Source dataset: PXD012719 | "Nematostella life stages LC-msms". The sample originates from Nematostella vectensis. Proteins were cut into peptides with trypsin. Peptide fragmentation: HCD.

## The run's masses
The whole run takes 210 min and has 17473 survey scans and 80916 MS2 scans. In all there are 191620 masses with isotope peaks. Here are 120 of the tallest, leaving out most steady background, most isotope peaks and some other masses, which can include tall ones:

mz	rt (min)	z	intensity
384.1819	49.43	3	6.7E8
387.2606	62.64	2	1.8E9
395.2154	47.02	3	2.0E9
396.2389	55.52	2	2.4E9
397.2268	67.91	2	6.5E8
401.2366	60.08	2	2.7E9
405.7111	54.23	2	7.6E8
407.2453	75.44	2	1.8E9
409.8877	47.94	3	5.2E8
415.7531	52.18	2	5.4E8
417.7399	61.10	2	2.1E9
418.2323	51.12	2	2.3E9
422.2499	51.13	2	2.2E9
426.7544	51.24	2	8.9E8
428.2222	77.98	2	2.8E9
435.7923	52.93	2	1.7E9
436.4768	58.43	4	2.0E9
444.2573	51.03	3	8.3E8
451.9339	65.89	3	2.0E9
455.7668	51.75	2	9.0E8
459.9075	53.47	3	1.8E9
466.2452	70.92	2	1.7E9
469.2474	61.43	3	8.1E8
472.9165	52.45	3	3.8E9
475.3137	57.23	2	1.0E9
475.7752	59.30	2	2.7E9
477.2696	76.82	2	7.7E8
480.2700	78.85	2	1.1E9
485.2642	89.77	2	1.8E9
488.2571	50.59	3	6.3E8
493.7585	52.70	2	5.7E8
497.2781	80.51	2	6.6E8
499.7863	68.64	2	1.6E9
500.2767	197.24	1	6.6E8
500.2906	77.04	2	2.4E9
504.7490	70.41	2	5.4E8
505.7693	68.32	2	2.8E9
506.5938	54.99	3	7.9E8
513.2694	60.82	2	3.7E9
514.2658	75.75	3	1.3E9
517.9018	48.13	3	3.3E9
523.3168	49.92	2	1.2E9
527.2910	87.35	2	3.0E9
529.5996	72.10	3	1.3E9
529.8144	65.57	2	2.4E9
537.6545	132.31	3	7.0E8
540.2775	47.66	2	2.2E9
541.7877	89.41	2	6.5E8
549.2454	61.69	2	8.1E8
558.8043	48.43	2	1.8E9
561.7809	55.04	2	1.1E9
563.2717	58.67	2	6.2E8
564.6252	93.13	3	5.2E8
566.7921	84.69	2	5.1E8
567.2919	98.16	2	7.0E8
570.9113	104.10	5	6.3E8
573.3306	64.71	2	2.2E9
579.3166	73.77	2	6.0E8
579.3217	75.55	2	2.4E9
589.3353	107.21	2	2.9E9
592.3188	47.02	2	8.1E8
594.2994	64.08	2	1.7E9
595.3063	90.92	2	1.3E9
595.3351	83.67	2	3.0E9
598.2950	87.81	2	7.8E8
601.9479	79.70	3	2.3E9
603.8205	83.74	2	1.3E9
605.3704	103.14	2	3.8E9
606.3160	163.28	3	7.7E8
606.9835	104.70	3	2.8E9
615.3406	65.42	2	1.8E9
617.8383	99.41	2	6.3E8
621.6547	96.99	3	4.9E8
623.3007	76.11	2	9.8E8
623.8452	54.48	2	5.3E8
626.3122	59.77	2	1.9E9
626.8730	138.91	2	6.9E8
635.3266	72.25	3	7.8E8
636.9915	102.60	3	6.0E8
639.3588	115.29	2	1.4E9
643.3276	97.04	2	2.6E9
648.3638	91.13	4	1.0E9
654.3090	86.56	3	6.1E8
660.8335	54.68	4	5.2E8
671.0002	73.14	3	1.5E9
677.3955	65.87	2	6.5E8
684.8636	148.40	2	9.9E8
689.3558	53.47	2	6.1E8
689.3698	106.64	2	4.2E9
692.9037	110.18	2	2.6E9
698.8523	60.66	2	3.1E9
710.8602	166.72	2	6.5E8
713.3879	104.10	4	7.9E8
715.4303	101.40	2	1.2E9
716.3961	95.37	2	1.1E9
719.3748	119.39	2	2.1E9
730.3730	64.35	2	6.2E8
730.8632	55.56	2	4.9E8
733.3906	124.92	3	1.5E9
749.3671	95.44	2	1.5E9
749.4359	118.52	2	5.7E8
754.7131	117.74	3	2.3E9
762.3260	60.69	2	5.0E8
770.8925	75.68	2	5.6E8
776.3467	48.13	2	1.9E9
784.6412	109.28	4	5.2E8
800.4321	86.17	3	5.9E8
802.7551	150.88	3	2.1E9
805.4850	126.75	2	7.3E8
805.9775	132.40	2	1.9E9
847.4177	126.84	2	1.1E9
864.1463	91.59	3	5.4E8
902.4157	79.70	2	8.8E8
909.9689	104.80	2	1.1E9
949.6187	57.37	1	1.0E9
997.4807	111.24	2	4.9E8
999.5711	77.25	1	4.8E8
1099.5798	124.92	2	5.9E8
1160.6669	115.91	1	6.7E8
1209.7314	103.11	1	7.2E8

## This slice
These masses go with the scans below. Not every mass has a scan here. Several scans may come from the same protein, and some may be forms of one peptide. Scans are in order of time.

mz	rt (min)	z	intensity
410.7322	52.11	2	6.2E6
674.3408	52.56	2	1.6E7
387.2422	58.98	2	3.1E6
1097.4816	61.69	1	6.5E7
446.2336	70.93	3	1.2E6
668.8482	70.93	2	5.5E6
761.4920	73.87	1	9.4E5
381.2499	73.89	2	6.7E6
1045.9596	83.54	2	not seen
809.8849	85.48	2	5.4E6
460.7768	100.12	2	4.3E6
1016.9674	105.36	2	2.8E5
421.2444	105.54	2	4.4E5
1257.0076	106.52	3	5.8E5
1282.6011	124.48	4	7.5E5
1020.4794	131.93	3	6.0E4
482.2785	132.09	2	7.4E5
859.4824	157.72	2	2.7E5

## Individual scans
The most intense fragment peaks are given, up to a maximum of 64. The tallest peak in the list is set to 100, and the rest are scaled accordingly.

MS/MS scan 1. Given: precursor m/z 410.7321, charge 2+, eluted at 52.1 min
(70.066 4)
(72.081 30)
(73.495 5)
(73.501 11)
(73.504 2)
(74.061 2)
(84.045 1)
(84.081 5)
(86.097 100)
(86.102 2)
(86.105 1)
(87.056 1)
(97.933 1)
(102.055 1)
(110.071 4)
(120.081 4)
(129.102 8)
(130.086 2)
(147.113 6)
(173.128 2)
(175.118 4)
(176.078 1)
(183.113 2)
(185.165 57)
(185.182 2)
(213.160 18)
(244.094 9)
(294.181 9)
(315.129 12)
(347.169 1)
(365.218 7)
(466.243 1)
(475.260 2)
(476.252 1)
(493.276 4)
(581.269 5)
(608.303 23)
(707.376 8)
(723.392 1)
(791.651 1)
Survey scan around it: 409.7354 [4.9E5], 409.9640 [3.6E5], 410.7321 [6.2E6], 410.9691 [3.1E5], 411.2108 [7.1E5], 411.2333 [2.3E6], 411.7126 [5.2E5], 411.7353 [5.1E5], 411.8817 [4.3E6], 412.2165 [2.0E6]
Top hit: LVDQAFK (prob. 99%)
From: Adenylyl cyclase-associated protein (NEMVEDRAFT_v1g161560, A7RQH5)
Assignments:
(70.066 4) [?]
(72.081 30) [imm(V)]
(73.495 5) [?]
(73.501 11) [?]
(73.504 2) [?]
(74.061 2) [?]
(84.045 1) [imm(Q-NH3)]
(84.081 5) [imm(K-NH3)]
(86.097 100) [imm(L/I)]
(86.102 2) [?]
(86.105 1) [?]
(87.056 1) [?]
(97.933 1) [?]
(102.055 1) [?]
(110.071 4) [?]
(120.081 4) [imm(F)]
(129.102 8) [y1-H2O]
(130.086 2) [y1-NH3]
(147.113 6) [y1]
(173.128 2) [?]
(175.118 4) [?]
(176.078 1) [?]
(183.113 2) [?]
(185.165 57) [a2]
(185.182 2) [?]
(213.160 18) [b2]
(244.094 9) [int(DQ)]
(294.181 9) [y2]
(315.129 12) [int(DQA)]
(347.169 1) [int(QAF)]
(365.218 7) [y3]
(466.243 1) [?]
(475.260 2) [?]
(476.252 1) [y4-NH3]
(493.276 4) [y4]
(581.269 5) [?]
(608.303 23) [y5]
(707.376 8) [y6]
(723.392 1) [?]
(791.651 1) [?]

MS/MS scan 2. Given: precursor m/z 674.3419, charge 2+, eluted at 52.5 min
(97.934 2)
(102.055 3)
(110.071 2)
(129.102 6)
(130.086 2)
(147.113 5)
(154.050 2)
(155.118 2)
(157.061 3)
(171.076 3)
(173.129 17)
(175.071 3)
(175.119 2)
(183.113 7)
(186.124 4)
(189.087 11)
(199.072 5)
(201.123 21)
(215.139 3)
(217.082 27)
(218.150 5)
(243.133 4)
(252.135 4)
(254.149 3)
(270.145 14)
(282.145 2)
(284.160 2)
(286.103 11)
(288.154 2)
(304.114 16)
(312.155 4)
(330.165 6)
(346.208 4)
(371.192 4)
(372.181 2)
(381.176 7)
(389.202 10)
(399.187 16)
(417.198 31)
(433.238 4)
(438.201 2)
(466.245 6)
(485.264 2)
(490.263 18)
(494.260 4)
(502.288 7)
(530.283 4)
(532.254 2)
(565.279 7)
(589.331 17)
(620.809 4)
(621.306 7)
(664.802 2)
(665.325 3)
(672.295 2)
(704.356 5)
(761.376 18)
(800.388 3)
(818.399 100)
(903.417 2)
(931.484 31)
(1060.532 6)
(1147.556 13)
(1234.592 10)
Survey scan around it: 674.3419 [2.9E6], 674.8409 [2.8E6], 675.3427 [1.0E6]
Top hit: ISSEIGGDVGSQAK (prob. 99%)
From: Adenylyl cyclase-associated protein (NEMVEDRAFT_v1g161560, A7RQH5)
Assignments:
(97.934 2) [?]
(102.055 3) [imm(E)]
(110.071 2) [?]
(129.102 6) [y1-H2O]
(130.086 2) [y1-NH3]
(147.113 5) [y1]
(154.050 2) [?]
(155.118 2) [?]
(157.061 3) [int(SS-H2O)]
(171.076 3) [?]
(173.129 17) [a2]
(175.071 3) [int(SS)]
(175.119 2) [?]
(183.113 7) [b2-H2O]
(186.124 4) [?]
(189.087 11) [int(SE-CO)]
(199.072 5) [int(SE-H2O)]
(201.123 21) [b2]
(215.139 3) [int(EI-CO)]
(217.082 27) [int(SE)]
(218.150 5) [y2]
(243.133 4) [int(EI)]
(252.135 4) [?]
(254.149 3) [?]
(270.145 14) [b3-H2O]
(282.145 2) [?]
(284.160 2) [?]
(286.103 11) [int(SSE-H2O)]
(288.154 2) [b3]
(304.114 16) [int(SSE)]
(312.155 4) [int(SEI-H2O)]
(330.165 6) [int(SEI)]
(346.208 4) [y3]
(371.192 4) [?]
(372.181 2) [?]
(381.176 7) [?]
(389.202 10) [a4]
(399.187 16) [b4-H2O]
(417.198 31) [b4]
(433.238 4) [y4]
(438.201 2) [?]
(466.245 6) [y10++]
(485.264 2) [?]
(490.263 18) [y5]
(494.260 4) [?]
(502.288 7) [a5]
(530.283 4) [b5]
(532.254 2) [?]
(565.279 7) [y12-H2O++]
(589.331 17) [y6]
(620.809 4) [?]
(621.306 7) [?]
(664.802 2) [?]
(665.325 3) [?]
(672.295 2) [?]
(704.356 5) [y7]
(761.376 18) [y8]
(800.388 3) [y9-H2O]
(818.399 100) [y9]
(903.417 2) [?]
(931.484 31) [y10]
(1060.532 6) [y11]
(1147.556 13) [y12]
(1234.592 10) [y13]

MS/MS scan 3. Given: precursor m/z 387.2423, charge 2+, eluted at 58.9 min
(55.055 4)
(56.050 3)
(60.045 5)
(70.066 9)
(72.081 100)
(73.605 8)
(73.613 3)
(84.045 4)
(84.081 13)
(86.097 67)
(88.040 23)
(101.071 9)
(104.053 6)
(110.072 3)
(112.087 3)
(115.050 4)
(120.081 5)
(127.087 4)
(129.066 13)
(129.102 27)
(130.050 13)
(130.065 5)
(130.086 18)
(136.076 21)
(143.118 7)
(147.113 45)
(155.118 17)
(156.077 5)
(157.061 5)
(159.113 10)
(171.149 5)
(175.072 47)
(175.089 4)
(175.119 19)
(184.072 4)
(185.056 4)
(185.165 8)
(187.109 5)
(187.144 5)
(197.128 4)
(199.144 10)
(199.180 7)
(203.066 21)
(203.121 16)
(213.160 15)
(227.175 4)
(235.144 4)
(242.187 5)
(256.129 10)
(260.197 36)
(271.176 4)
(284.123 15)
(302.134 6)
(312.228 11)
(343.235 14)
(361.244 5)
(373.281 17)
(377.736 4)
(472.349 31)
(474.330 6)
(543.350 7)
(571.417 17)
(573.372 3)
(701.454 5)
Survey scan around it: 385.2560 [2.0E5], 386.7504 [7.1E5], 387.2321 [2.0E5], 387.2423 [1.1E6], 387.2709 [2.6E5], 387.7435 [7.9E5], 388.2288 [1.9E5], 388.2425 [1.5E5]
Top hit: DSVVIIK (prob. 99%)
From: Adenylyl cyclase-associated protein (NEMVEDRAFT_v1g161560, A7RQH5)
Assignments:
(55.055 4) [?]
(56.050 3) [?]
(60.045 5) [imm(S)]
(70.066 9) [?]
(72.081 100) [imm(V)]
(73.605 8) [?]
(73.613 3) [?]
(84.045 4) [?]
(84.081 13) [imm(K-NH3)]
(86.097 67) [imm(L/I)]
(88.040 23) [a1]
(101.071 9) [?]
(104.053 6) [?]
(110.072 3) [?]
(112.087 3) [?]
(115.050 4) [?]
(120.081 5) [?]
(127.087 4) [?]
(129.066 13) [?]
(129.102 27) [y1-H2O]
(130.050 13) [?]
(130.065 5) [?]
(130.086 18) [y1-NH3]
(136.076 21) [?]
(143.118 7) [?]
(147.113 45) [y1]
(155.118 17) [?]
(156.077 5) [?]
(157.061 5) [?]
(159.113 10) [int(SV-CO)]
(171.149 5) [int(VV-CO)]
(175.072 47) [a2]
(175.089 4) [?]
(175.119 19) [?]
(184.072 4) [?]
(185.056 4) [b2-H2O]
(185.165 8) [int(VI-CO)]
(187.109 5) [int(SV)]
(187.144 5) [?]
(197.128 4) [?]
(199.144 10) [int(VV)]
(199.180 7) [int(II-CO)]
(203.066 21) [b2]
(203.121 16) [?]
(213.160 15) [int(VI)]
(227.175 4) [int(II)]
(235.144 4) [?]
(242.187 5) [y2-H2O]
(256.129 10) [?]
(260.197 36) [y2]
(271.176 4) [?]
(284.123 15) [b3-H2O]
(302.134 6) [b3]
(312.228 11) [int(VVI)]
(343.235 14) [?]
(361.244 5) [?]
(373.281 17) [y3]
(377.736 4) [?]
(472.349 31) [y4]
(474.330 6) [?]
(543.350 7) [?]
(571.417 17) [y5]
(573.372 3) [?]
(701.454 5) [?]

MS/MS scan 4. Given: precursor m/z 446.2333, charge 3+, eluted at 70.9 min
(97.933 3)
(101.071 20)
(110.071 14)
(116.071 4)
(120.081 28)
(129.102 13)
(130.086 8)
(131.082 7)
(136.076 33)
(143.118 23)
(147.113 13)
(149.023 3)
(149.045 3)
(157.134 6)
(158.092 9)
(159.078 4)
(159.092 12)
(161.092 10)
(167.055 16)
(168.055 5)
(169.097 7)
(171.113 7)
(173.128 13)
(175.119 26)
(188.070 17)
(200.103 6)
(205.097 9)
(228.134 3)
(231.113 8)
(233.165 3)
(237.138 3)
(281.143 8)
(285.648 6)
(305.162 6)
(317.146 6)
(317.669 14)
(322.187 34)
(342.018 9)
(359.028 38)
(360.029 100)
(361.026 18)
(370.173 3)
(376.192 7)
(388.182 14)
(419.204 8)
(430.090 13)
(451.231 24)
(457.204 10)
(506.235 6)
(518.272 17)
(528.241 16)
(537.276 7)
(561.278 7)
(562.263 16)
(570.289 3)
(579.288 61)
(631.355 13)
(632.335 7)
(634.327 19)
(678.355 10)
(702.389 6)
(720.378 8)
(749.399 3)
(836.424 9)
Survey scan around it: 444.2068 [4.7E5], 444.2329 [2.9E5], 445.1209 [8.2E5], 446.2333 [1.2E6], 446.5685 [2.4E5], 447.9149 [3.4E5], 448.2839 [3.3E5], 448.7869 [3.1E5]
Top hit: TSQAISAVQEFR (prob. 99%)
From: Adenylyl cyclase-associated protein (NEMVEDRAFT_v1g161560, A7RQH5)
Assignments:
(97.933 3) [?]
(101.071 20) [imm(Q)]
(110.071 14) [?]
(116.071 4) [?]
(120.081 28) [imm(F)]
(129.102 13) [?]
(130.086 8) [?]
(131.082 7) [?]
(136.076 33) [?]
(143.118 23) [?]
(147.113 13) [?]
(149.023 3) [?]
(149.045 3) [?]
(157.134 6) [?]
(158.092 9) [y1-NH3]
(159.078 4) [?]
(159.092 12) [?]
(161.092 10) [a2]
(167.055 16) [?]
(168.055 5) [?]
(169.097 7) [?]
(171.113 7) [?]
(173.128 13) [?]
(175.119 26) [y1]
(188.070 17) [?]
(200.103 6) [?]
(205.097 9) [?]
(228.134 3) [?]
(231.113 8) [?]
(233.165 3) [?]
(237.138 3) [?]
(281.143 8) [y4-H2O++]
(285.648 6) [?]
(305.162 6) [y2-NH3]
(317.146 6) [b3]
(317.669 14) [?]
(322.187 34) [y2]
(342.018 9) [?]
(359.028 38) [?]
(360.029 100) [?]
(361.026 18) [?]
(370.173 3) [b4-H2O]
(376.192 7) [?]
(388.182 14) [b4]
(419.204 8) [?]
(430.090 13) [?]
(451.231 24) [y3]
(457.204 10) [?]
(506.235 6) [?]
(518.272 17) [?]
(528.241 16) [?]
(537.276 7) [?]
(561.278 7) [y4-H2O]
(562.263 16) [y4-NH3]
(570.289 3) [b6-H2O]
(579.288 61) [y4]
(631.355 13) [?]
(632.335 7) [?]
(634.327 19) [?]
(678.355 10) [y5]
(702.389 6) [?]
(720.378 8) [?]
(749.399 3) [y6]
(836.424 9) [y7]

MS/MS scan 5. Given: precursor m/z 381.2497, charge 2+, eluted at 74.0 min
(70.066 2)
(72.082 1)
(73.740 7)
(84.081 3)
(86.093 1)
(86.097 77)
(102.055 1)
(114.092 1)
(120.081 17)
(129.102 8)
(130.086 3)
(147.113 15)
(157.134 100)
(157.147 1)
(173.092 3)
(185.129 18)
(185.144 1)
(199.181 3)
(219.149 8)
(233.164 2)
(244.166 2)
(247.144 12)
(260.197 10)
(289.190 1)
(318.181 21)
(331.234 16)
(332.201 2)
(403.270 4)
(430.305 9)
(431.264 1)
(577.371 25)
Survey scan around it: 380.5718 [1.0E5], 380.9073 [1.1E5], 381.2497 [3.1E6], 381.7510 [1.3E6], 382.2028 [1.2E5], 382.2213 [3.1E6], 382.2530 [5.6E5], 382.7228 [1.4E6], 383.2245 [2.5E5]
Top hit: AIFVALK (prob. 95%)
From: Adenylyl cyclase-associated protein (NEMVEDRAFT_v1g161560, A7RQH5)
Assignments:
(70.066 2) [?]
(72.082 1) [imm(V)]
(73.740 7) [?]
(84.081 3) [imm(K-NH3)]
(86.093 1) [?]
(86.097 77) [imm(L/I)]
(102.055 1) [?]
(114.092 1) [?]
(120.081 17) [imm(F)]
(129.102 8) [y1-H2O]
(130.086 3) [y1-NH3]
(147.113 15) [y1]
(157.134 100) [a2]
(157.147 1) [?]
(173.092 3) [?]
(185.129 18) [b2]
(185.144 1) [?]
(199.181 3) [?]
(219.149 8) [int(FV-CO)]
(233.164 2) [?]
(244.166 2) [?]
(247.144 12) [int(FV)]
(260.197 10) [y2]
(289.190 1) [y5++]
(318.181 21) [int(FVA)]
(331.234 16) [y3]
(332.201 2) [b3]
(403.270 4) [a4]
(430.305 9) [y4]
(431.264 1) [b4]
(577.371 25) [y5]

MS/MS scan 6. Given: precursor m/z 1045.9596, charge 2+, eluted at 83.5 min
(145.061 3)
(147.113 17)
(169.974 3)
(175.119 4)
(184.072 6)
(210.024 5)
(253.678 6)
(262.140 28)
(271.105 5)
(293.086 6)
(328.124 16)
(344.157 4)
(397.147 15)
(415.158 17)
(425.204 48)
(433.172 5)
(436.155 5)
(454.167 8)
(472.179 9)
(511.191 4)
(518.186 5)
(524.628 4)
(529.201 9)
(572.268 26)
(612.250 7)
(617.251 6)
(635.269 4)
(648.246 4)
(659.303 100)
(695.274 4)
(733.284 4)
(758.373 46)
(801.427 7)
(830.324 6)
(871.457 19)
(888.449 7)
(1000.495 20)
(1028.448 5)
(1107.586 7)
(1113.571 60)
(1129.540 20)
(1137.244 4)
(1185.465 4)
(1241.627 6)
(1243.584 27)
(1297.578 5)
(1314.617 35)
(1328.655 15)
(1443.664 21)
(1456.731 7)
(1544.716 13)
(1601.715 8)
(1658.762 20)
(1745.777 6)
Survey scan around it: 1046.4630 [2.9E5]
Top hit: SGSGGSGGTEANEEIVSFYDK (prob. 99%)
From: Adenylyl cyclase-associated protein (NEMVEDRAFT_v1g161560, A7RQH5)
Assignments:
(145.061 3) [b2]
(147.113 17) [y1]
(169.974 3) [?]
(175.119 4) [?]
(184.072 6) [?]
(210.024 5) [?]
(253.678 6) [?]
(262.140 28) [y2]
(271.105 5) [b4-H2O]
(293.086 6) [?]
(328.124 16) [b5-H2O]
(344.157 4) [?]
(397.147 15) [?]
(415.158 17) [b6-H2O]
(425.204 48) [y3]
(433.172 5) [b6]
(436.155 5) [?]
(454.167 8) [?]
(472.179 9) [b7-H2O]
(511.191 4) [?]
(518.186 5) [?]
(524.628 4) [?]
(529.201 9) [b8-H2O]
(572.268 26) [y4]
(612.250 7) [?]
(617.251 6) [?]
(635.269 4) [?]
(648.246 4) [?]
(659.303 100) [y5]
(695.274 4) [?]
(733.284 4) [?]
(758.373 46) [y6]
(801.427 7) [?]
(830.324 6) [b11-H2O]
(871.457 19) [y7]
(888.449 7) [?]
(1000.495 20) [y8]
(1028.448 5) [?]
(1107.586 7) [?]
(1113.571 60) [?]
(1129.540 20) [y9]
(1137.244 4) [?]
(1185.465 4) [?]
(1241.627 6) [?]
(1243.584 27) [y10]
(1297.578 5) [y11-NH3]
(1314.617 35) [y11]
(1328.655 15) [?]
(1443.664 21) [y12]
(1456.731 7) [?]
(1544.716 13) [y13]
(1601.715 8) [y14]
(1658.762 20) [y15]
(1745.777 6) [y16]

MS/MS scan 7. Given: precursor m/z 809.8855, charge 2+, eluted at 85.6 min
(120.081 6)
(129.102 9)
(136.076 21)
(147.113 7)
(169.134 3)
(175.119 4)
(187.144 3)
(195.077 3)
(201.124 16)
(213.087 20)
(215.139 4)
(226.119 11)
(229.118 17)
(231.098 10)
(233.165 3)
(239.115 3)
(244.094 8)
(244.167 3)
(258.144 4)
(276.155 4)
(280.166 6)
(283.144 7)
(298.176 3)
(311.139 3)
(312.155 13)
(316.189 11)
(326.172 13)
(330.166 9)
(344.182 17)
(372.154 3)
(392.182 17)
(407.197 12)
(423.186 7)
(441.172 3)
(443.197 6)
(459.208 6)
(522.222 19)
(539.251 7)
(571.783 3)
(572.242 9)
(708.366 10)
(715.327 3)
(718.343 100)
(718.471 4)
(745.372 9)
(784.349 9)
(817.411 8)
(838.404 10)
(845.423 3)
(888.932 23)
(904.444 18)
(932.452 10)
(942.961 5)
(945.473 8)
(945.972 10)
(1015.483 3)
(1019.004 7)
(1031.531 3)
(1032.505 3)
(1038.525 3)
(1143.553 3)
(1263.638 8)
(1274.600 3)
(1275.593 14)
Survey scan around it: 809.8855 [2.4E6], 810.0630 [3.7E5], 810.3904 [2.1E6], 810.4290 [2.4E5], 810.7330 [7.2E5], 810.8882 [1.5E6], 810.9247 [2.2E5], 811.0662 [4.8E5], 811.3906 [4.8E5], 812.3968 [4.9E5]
Top hit: none found

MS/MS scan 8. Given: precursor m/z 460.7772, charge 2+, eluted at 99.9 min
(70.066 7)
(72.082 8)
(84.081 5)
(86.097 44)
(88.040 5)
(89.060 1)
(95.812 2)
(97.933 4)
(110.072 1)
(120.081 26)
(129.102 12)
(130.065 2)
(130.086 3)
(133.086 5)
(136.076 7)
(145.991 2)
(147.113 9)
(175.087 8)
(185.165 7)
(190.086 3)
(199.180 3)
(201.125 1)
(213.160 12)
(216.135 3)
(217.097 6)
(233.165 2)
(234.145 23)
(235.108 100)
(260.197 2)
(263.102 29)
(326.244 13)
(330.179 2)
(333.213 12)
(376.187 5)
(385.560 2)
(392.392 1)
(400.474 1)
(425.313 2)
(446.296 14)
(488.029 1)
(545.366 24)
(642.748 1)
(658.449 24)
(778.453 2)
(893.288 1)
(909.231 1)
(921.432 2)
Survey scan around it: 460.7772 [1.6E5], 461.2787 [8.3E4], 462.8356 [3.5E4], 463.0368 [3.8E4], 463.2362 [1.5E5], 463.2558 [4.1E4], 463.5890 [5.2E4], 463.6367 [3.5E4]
Top hit: DFLVLVSK (prob. 99%)
From: Adenylyl cyclase-associated protein (NEMVEDRAFT_v1g161560, A7RQH5)
Assignments:
(70.066 7) [?]
(72.082 8) [imm(V)]
(84.081 5) [imm(K-NH3)]
(86.097 44) [imm(L/I)]
(88.040 5) [a1]
(89.060 1) [?]
(95.812 2) [?]
(97.933 4) [?]
(110.072 1) [?]
(120.081 26) [imm(F)]
(129.102 12) [y1-H2O]
(130.065 2) [?]
(130.086 3) [y1-NH3]
(133.086 5) [?]
(136.076 7) [?]
(145.991 2) [?]
(147.113 9) [y1]
(175.087 8) [?]
(185.165 7) [int(LV-CO)]
(190.086 3) [?]
(199.180 3) [?]
(201.125 1) [?]
(213.160 12) [int(LV)]
(216.135 3) [y2-H2O]
(217.097 6) [?]
(233.165 2) [?]
(234.145 23) [y2]
(235.108 100) [a2]
(260.197 2) [?]
(263.102 29) [b2]
(326.244 13) [int(LVL)]
(330.179 2) [?]
(333.213 12) [y3]
(376.187 5) [b3]
(385.560 2) [?]
(392.392 1) [?]
(400.474 1) [?]
(425.313 2) [int(LVLV)]
(446.296 14) [y4]
(488.029 1) [?]
(545.366 24) [y5]
(642.748 1) [?]
(658.449 24) [y6]
(778.453 2) [?]
(893.288 1) [?]
(909.231 1) [?]
(921.432 2) [?]

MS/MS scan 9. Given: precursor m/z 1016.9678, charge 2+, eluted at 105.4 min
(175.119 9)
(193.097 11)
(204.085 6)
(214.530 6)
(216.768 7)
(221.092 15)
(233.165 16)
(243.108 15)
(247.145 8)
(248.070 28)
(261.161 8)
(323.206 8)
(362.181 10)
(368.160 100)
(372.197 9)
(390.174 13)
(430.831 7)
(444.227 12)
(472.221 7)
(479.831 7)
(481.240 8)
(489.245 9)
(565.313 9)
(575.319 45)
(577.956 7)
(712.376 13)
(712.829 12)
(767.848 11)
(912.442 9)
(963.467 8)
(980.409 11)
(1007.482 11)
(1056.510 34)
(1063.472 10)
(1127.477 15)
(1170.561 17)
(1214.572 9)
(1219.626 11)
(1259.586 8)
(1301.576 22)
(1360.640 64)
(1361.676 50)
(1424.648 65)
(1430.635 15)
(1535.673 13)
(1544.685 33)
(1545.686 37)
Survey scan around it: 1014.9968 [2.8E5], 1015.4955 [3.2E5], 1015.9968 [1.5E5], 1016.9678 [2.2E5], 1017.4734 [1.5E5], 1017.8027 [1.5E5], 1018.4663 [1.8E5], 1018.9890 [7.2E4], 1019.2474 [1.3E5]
Top hit: GANFVNEMNGSAEFYLNR (prob. 99%)
From: Adenylyl cyclase-associated protein (NEMVEDRAFT_v1g161560, A7RQH5)
Assignments:
(175.119 9) [y1]
(193.097 11) [?]
(204.085 6) [?]
(214.530 6) [?]
(216.768 7) [?]
(221.092 15) [?]
(233.165 16) [?]
(243.108 15) [b3]
(247.145 8) [?]
(248.070 28) [?]
(261.161 8) [?]
(323.206 8) [?]
(362.181 10) [a4]
(368.160 100) [?]
(372.197 9) [?]
(390.174 13) [b4]
(430.831 7) [?]
(444.227 12) [?]
(472.221 7) [b5-NH3]
(479.831 7) [?]
(481.240 8) [?]
(489.245 9) [b5]
(565.313 9) [y4]
(575.319 45) [?]
(577.956 7) [?]
(712.376 13) [y5]
(712.829 12) [?]
(767.848 11) [?]
(912.442 9) [y7]
(963.467 8) [?]
(980.409 11) [?]
(1007.482 11) [?]
(1056.510 34) [y9]
(1063.472 10) [?]
(1127.477 15) [?]
(1170.561 17) [y10]
(1214.572 9) [?]
(1219.626 11) [?]
(1259.586 8) [?]
(1301.576 22) [y11]
(1360.640 64) [?]
(1361.676 50) [?]
(1424.648 65) [?]
(1430.635 15) [y12]
(1535.673 13) [?]
(1544.685 33) [y13]
(1545.686 37) [y13 isotope]

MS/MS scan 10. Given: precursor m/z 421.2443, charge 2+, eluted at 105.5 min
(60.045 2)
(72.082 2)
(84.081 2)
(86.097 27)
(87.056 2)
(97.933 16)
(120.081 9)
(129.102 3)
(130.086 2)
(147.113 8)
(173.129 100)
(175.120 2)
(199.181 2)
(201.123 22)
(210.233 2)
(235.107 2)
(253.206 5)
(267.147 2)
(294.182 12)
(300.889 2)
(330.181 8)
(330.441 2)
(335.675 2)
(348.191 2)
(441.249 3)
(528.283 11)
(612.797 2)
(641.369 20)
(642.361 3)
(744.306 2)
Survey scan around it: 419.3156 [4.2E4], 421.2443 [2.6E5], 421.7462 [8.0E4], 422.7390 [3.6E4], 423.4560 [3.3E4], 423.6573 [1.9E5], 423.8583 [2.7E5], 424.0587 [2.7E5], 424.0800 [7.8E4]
Top hit: SLLSFFK (prob. 99%)
From: COMM domain-containing protein (NEMVEDRAFT_v1g116741, A7SFX4)
Assignments:
(60.045 2) [a1]
(72.082 2) [?]
(84.081 2) [imm(K-NH3)]
(86.097 27) [imm(L/I)]
(87.056 2) [?]
(97.933 16) [?]
(120.081 9) [imm(F)]
(129.102 3) [y1-H2O]
(130.086 2) [y1-NH3]
(147.113 8) [y1]
(173.129 100) [a2]
(175.120 2) [?]
(199.181 2) [?]
(201.123 22) [b2]
(210.233 2) [?]
(235.107 2) [int(SF)]
(253.206 5) [?]
(267.147 2) [?]
(294.182 12) [y2]
(300.889 2) [?]
(330.181 8) [int(LSF-H2O)]
(330.441 2) [?]
(335.675 2) [?]
(348.191 2) [int(LSF)]
(441.249 3) [y3]
(528.283 11) [y4]
(612.797 2) [?]
(641.369 20) [y5]
(642.361 3) [?]
(744.306 2) [?]

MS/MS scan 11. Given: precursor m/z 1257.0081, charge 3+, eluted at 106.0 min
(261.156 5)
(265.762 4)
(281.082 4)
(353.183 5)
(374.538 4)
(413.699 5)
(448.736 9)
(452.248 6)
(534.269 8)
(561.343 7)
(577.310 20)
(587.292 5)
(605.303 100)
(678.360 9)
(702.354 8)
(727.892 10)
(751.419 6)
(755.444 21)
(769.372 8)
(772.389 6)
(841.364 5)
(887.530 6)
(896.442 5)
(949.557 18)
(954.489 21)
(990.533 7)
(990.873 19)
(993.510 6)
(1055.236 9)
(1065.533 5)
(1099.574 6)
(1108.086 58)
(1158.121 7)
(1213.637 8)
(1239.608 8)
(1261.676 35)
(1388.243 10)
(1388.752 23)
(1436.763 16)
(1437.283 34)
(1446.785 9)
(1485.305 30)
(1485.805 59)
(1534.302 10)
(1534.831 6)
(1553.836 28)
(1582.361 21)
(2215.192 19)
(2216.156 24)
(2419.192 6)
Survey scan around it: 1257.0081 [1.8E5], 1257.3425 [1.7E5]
Top hit: APPGGPGAPPPPPPPAVVPPSAVTTDGKPATAALFSEINK as its M+1 isotope (prob. 85%); else something unlisted (prob. 15%)
From: Adenylyl cyclase-associated protein (NEMVEDRAFT_v1g161560, A7RQH5)
Assignments:
(261.156 5) [y2]
(265.762 4) [?]
(281.082 4) [?]
(353.183 5) [int(PPSA)]
(374.538 4) [?]
(413.699 5) [?]
(448.736 9) [?]
(452.248 6) [y8-H2O++]
(534.269 8) [b7]
(561.343 7) [int(PPPAVV)]
(577.310 20) [a8]
(587.292 5) [b8-H2O]
(605.303 100) [b8]
(678.360 9) [?]
(702.354 8) [b9]
(727.892 10) [?]
(751.419 6) [?]
(755.444 21) [?]
(769.372 8) [?]
(772.389 6) [?]
(841.364 5) [?]
(887.530 6) [?]
(896.442 5) [?]
(949.557 18) [?]
(954.489 21) [?]
(990.533 7) [?]
(990.873 19) [?]
(993.510 6) [b12]
(1055.236 9) [?]
(1065.533 5) [?]
(1099.574 6) [y22-NH3++]
(1108.086 58) [y22++]
(1158.121 7) [?]
(1213.637 8) [?]
(1239.608 8) [?]
(1261.676 35) [y12]
(1388.243 10) [y28++]
(1388.752 23) [b31++]
(1436.763 16) [y29++]
(1437.283 34) [?]
(1446.785 9) [y14]
(1485.305 30) [y30++]
(1485.805 59) [y30++ isotope]
(1534.302 10) [?]
(1534.831 6) [?]
(1553.836 28) [b18]
(1582.361 21) [y32++]
(2215.192 19) [y22]
(2216.156 24) [?]
(2419.192 6) [?]

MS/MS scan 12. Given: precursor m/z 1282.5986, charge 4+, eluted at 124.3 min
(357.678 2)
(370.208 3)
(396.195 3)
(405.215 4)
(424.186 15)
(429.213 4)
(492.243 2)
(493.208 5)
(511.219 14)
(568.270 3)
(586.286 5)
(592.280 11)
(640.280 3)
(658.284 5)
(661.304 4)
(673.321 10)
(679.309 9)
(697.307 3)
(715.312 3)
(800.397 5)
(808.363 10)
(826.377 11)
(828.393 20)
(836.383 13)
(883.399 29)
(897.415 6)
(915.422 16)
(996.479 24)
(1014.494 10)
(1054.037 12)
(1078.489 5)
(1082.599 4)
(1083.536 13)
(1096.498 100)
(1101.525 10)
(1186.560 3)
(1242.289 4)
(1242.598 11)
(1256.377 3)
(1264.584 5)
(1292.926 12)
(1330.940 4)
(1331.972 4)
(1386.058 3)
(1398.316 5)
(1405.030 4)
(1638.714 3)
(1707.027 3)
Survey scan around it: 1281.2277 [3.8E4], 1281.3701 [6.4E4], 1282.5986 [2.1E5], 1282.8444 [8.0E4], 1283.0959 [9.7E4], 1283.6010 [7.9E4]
Top hit: no peptide assigned

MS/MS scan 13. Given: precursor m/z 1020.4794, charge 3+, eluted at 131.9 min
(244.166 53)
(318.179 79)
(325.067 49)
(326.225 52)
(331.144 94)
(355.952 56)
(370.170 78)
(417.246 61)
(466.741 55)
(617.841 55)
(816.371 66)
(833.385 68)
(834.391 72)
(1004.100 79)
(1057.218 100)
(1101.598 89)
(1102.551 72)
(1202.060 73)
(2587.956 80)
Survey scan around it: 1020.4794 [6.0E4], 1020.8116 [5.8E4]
Top hit: C[+57.0215]AVVFDDAIATVEFVNC[+57.0215]QSVQC[+57.0215]QVNGK as its M+1 isotope (prob. 55%); else something unlisted (prob. 45%)
From: Adenylyl cyclase-associated protein (NEMVEDRAFT_v1g161560, A7RQH5), if the peptide is right
Assignments:
(244.166 53) [?]
(318.179 79) [y3]
(325.067 49) [?]
(326.225 52) [?]
(331.144 94) [b3]
(355.952 56) [?]
(370.170 78) [?]
(417.246 61) [y4]
(466.741 55) [y8++]
(617.841 55) [?]
(816.371 66) [y7-NH3]
(833.385 68) [y7]
(834.391 72) [y14++]
(1004.100 79) [?]
(1057.218 100) [?]
(1101.598 89) [?]
(1102.551 72) [?]
(1202.060 73) [?]
(2587.956 80) [?]

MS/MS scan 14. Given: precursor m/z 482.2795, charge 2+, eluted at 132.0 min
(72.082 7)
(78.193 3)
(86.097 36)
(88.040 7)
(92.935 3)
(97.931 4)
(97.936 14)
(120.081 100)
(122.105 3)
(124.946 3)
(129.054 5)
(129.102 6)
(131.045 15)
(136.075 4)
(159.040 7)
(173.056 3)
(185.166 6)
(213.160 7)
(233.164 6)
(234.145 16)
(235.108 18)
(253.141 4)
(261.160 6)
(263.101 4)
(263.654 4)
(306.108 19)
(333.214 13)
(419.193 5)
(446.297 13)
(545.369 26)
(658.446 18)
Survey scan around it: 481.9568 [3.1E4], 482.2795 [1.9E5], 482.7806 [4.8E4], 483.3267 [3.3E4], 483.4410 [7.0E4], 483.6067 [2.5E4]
Against scan 8, the neutral mass is about 43.00 Da heavier. The peaks in common include that scan's y2, y3, y4, y5 and y6. Shifted by that mass: that scan's b2 to 306.108, b3 to 419.193.
Top hit: [+43.0058]-DFLVLVSK (prob. 85%); else something unlisted (prob. 15%)
From: Adenylyl cyclase-associated protein (NEMVEDRAFT_v1g161560, A7RQH5)
Assignments:
(72.082 7) [imm(V)]
(78.193 3) [?]
(86.097 36) [imm(L/I)]
(88.040 7) [imm(D)]
(92.935 3) [?]
(97.931 4) [?]
(97.936 14) [?]
(120.081 100) [imm(F)]
(122.105 3) [?]
(124.946 3) [?]
(129.054 5) [?]
(129.102 6) [y1-H2O]
(131.045 15) [a1]
(136.075 4) [?]
(159.040 7) [b1]
(173.056 3) [?]
(185.166 6) [int(LV-CO)]
(213.160 7) [int(LV)]
(233.164 6) [int(FL-CO)]
(234.145 16) [y2]
(235.108 18) [?]
(253.141 4) [?]
(261.160 6) [int(FL)]
(263.101 4) [?]
(263.654 4) [?]
(306.108 19) [b2]
(333.214 13) [y3]
(419.193 5) [b3]
(446.297 13) [y4]
(545.369 26) [y5]
(658.446 18) [y6]

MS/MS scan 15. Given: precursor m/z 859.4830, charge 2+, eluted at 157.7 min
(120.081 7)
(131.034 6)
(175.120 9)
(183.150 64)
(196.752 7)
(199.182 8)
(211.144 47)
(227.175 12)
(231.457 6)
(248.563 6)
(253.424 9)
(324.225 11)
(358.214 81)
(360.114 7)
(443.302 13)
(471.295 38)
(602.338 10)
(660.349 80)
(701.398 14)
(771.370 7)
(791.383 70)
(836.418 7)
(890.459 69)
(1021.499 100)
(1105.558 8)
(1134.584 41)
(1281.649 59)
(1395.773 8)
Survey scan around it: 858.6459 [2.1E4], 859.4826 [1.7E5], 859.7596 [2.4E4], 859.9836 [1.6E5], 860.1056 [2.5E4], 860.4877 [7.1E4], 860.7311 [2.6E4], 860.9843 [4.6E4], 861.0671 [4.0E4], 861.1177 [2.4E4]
Top hit: ILPLFIMVMPGMISR (prob. 99%)
From: Uncharacterized protein (NEMVEDRAFT_v1g60477, A7RQP6)
Assignments:
(120.081 7) [imm(F)]
(131.034 6) [?]
(175.120 9) [y1]
(183.150 64) [int(LP-CO)]
(196.752 7) [?]
(199.182 8) [a2]
(211.144 47) [int(LP)]
(227.175 12) [b2]
(231.457 6) [?]
(248.563 6) [?]
(253.424 9) [?]
(324.225 11) [b3]
(358.214 81) [int(PLF)]
(360.114 7) [?]
(443.302 13) [?]
(471.295 38) [int(LPLF)]
(602.338 10) [int(PLFIM)]
(660.349 80) [y6]
(701.398 14) [?]
(771.370 7) [?]
(791.383 70) [y7]
(836.418 7) [?]
(890.459 69) [y8]
(1021.499 100) [y9]
(1105.558 8) [?]
(1134.584 41) [y10]
(1281.649 59) [y11]
(1395.773 8) [?]

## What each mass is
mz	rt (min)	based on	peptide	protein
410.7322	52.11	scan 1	LVDQAFK	Adenylyl cyclase-associated protein (A7RQH5)
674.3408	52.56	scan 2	ISSEIGGDVGSQAK	Adenylyl cyclase-associated protein (A7RQH5)
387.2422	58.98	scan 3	DSVVIIK	Adenylyl cyclase-associated protein (A7RQH5)
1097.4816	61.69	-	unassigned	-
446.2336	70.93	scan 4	TSQAISAVQEFR	Adenylyl cyclase-associated protein (A7RQH5)
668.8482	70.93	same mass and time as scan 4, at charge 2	TSQAISAVQEFR	Adenylyl cyclase-associated protein (A7RQH5)
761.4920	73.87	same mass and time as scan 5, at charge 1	AIFVALK	Adenylyl cyclase-associated protein (A7RQH5)
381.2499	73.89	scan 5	AIFVALK	Adenylyl cyclase-associated protein (A7RQH5)
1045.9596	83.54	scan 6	SGSGGSGGTEANEEIVSFYDK	Adenylyl cyclase-associated protein (A7RQH5)
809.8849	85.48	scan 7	unassigned	-
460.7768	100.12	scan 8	DFLVLVSK	Adenylyl cyclase-associated protein (A7RQH5)
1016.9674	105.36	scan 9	GANFVNEMNGSAEFYLNR	Adenylyl cyclase-associated protein (A7RQH5)
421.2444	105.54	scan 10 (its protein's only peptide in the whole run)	SLLSFFK	COMM domain-containing protein (A7SFX4) (rests on one peptide)
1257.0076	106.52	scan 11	APPGGPGAPPPPPPPAVVPPSAVTTDGKPATAALFSEINK as its M+1 isotope	Adenylyl cyclase-associated protein (A7RQH5)
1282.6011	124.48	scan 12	unassigned	-
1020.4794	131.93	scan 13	C[+57.0215]AVVFDDAIATVEFVNC[+57.0215]QSVQC[+57.0215]QVNGK as its M+1 isotope (uncertain)	Adenylyl cyclase-associated protein (A7RQH5), if the peptide is right
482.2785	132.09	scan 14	[+43.0058]-DFLVLVSK	Adenylyl cyclase-associated protein (A7RQH5)
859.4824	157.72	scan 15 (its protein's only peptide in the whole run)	ILPLFIMVMPGMISR	Uncharacterized protein (A7RQP6) (rests on one peptide)

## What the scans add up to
- Scans 1, 2, 3, 4, 5, 6, 8, 9, 11 and 14: 9 peptides of Adenylyl cyclase-associated protein (NEMVEDRAFT_v1g161560, A7RQH5). These scans cover residues 26-46, 58-78, 82-89, 105-116, 146-163, 184-190, 220-259 and 346-352 of its 463 residues. Scan 13 may belong here too.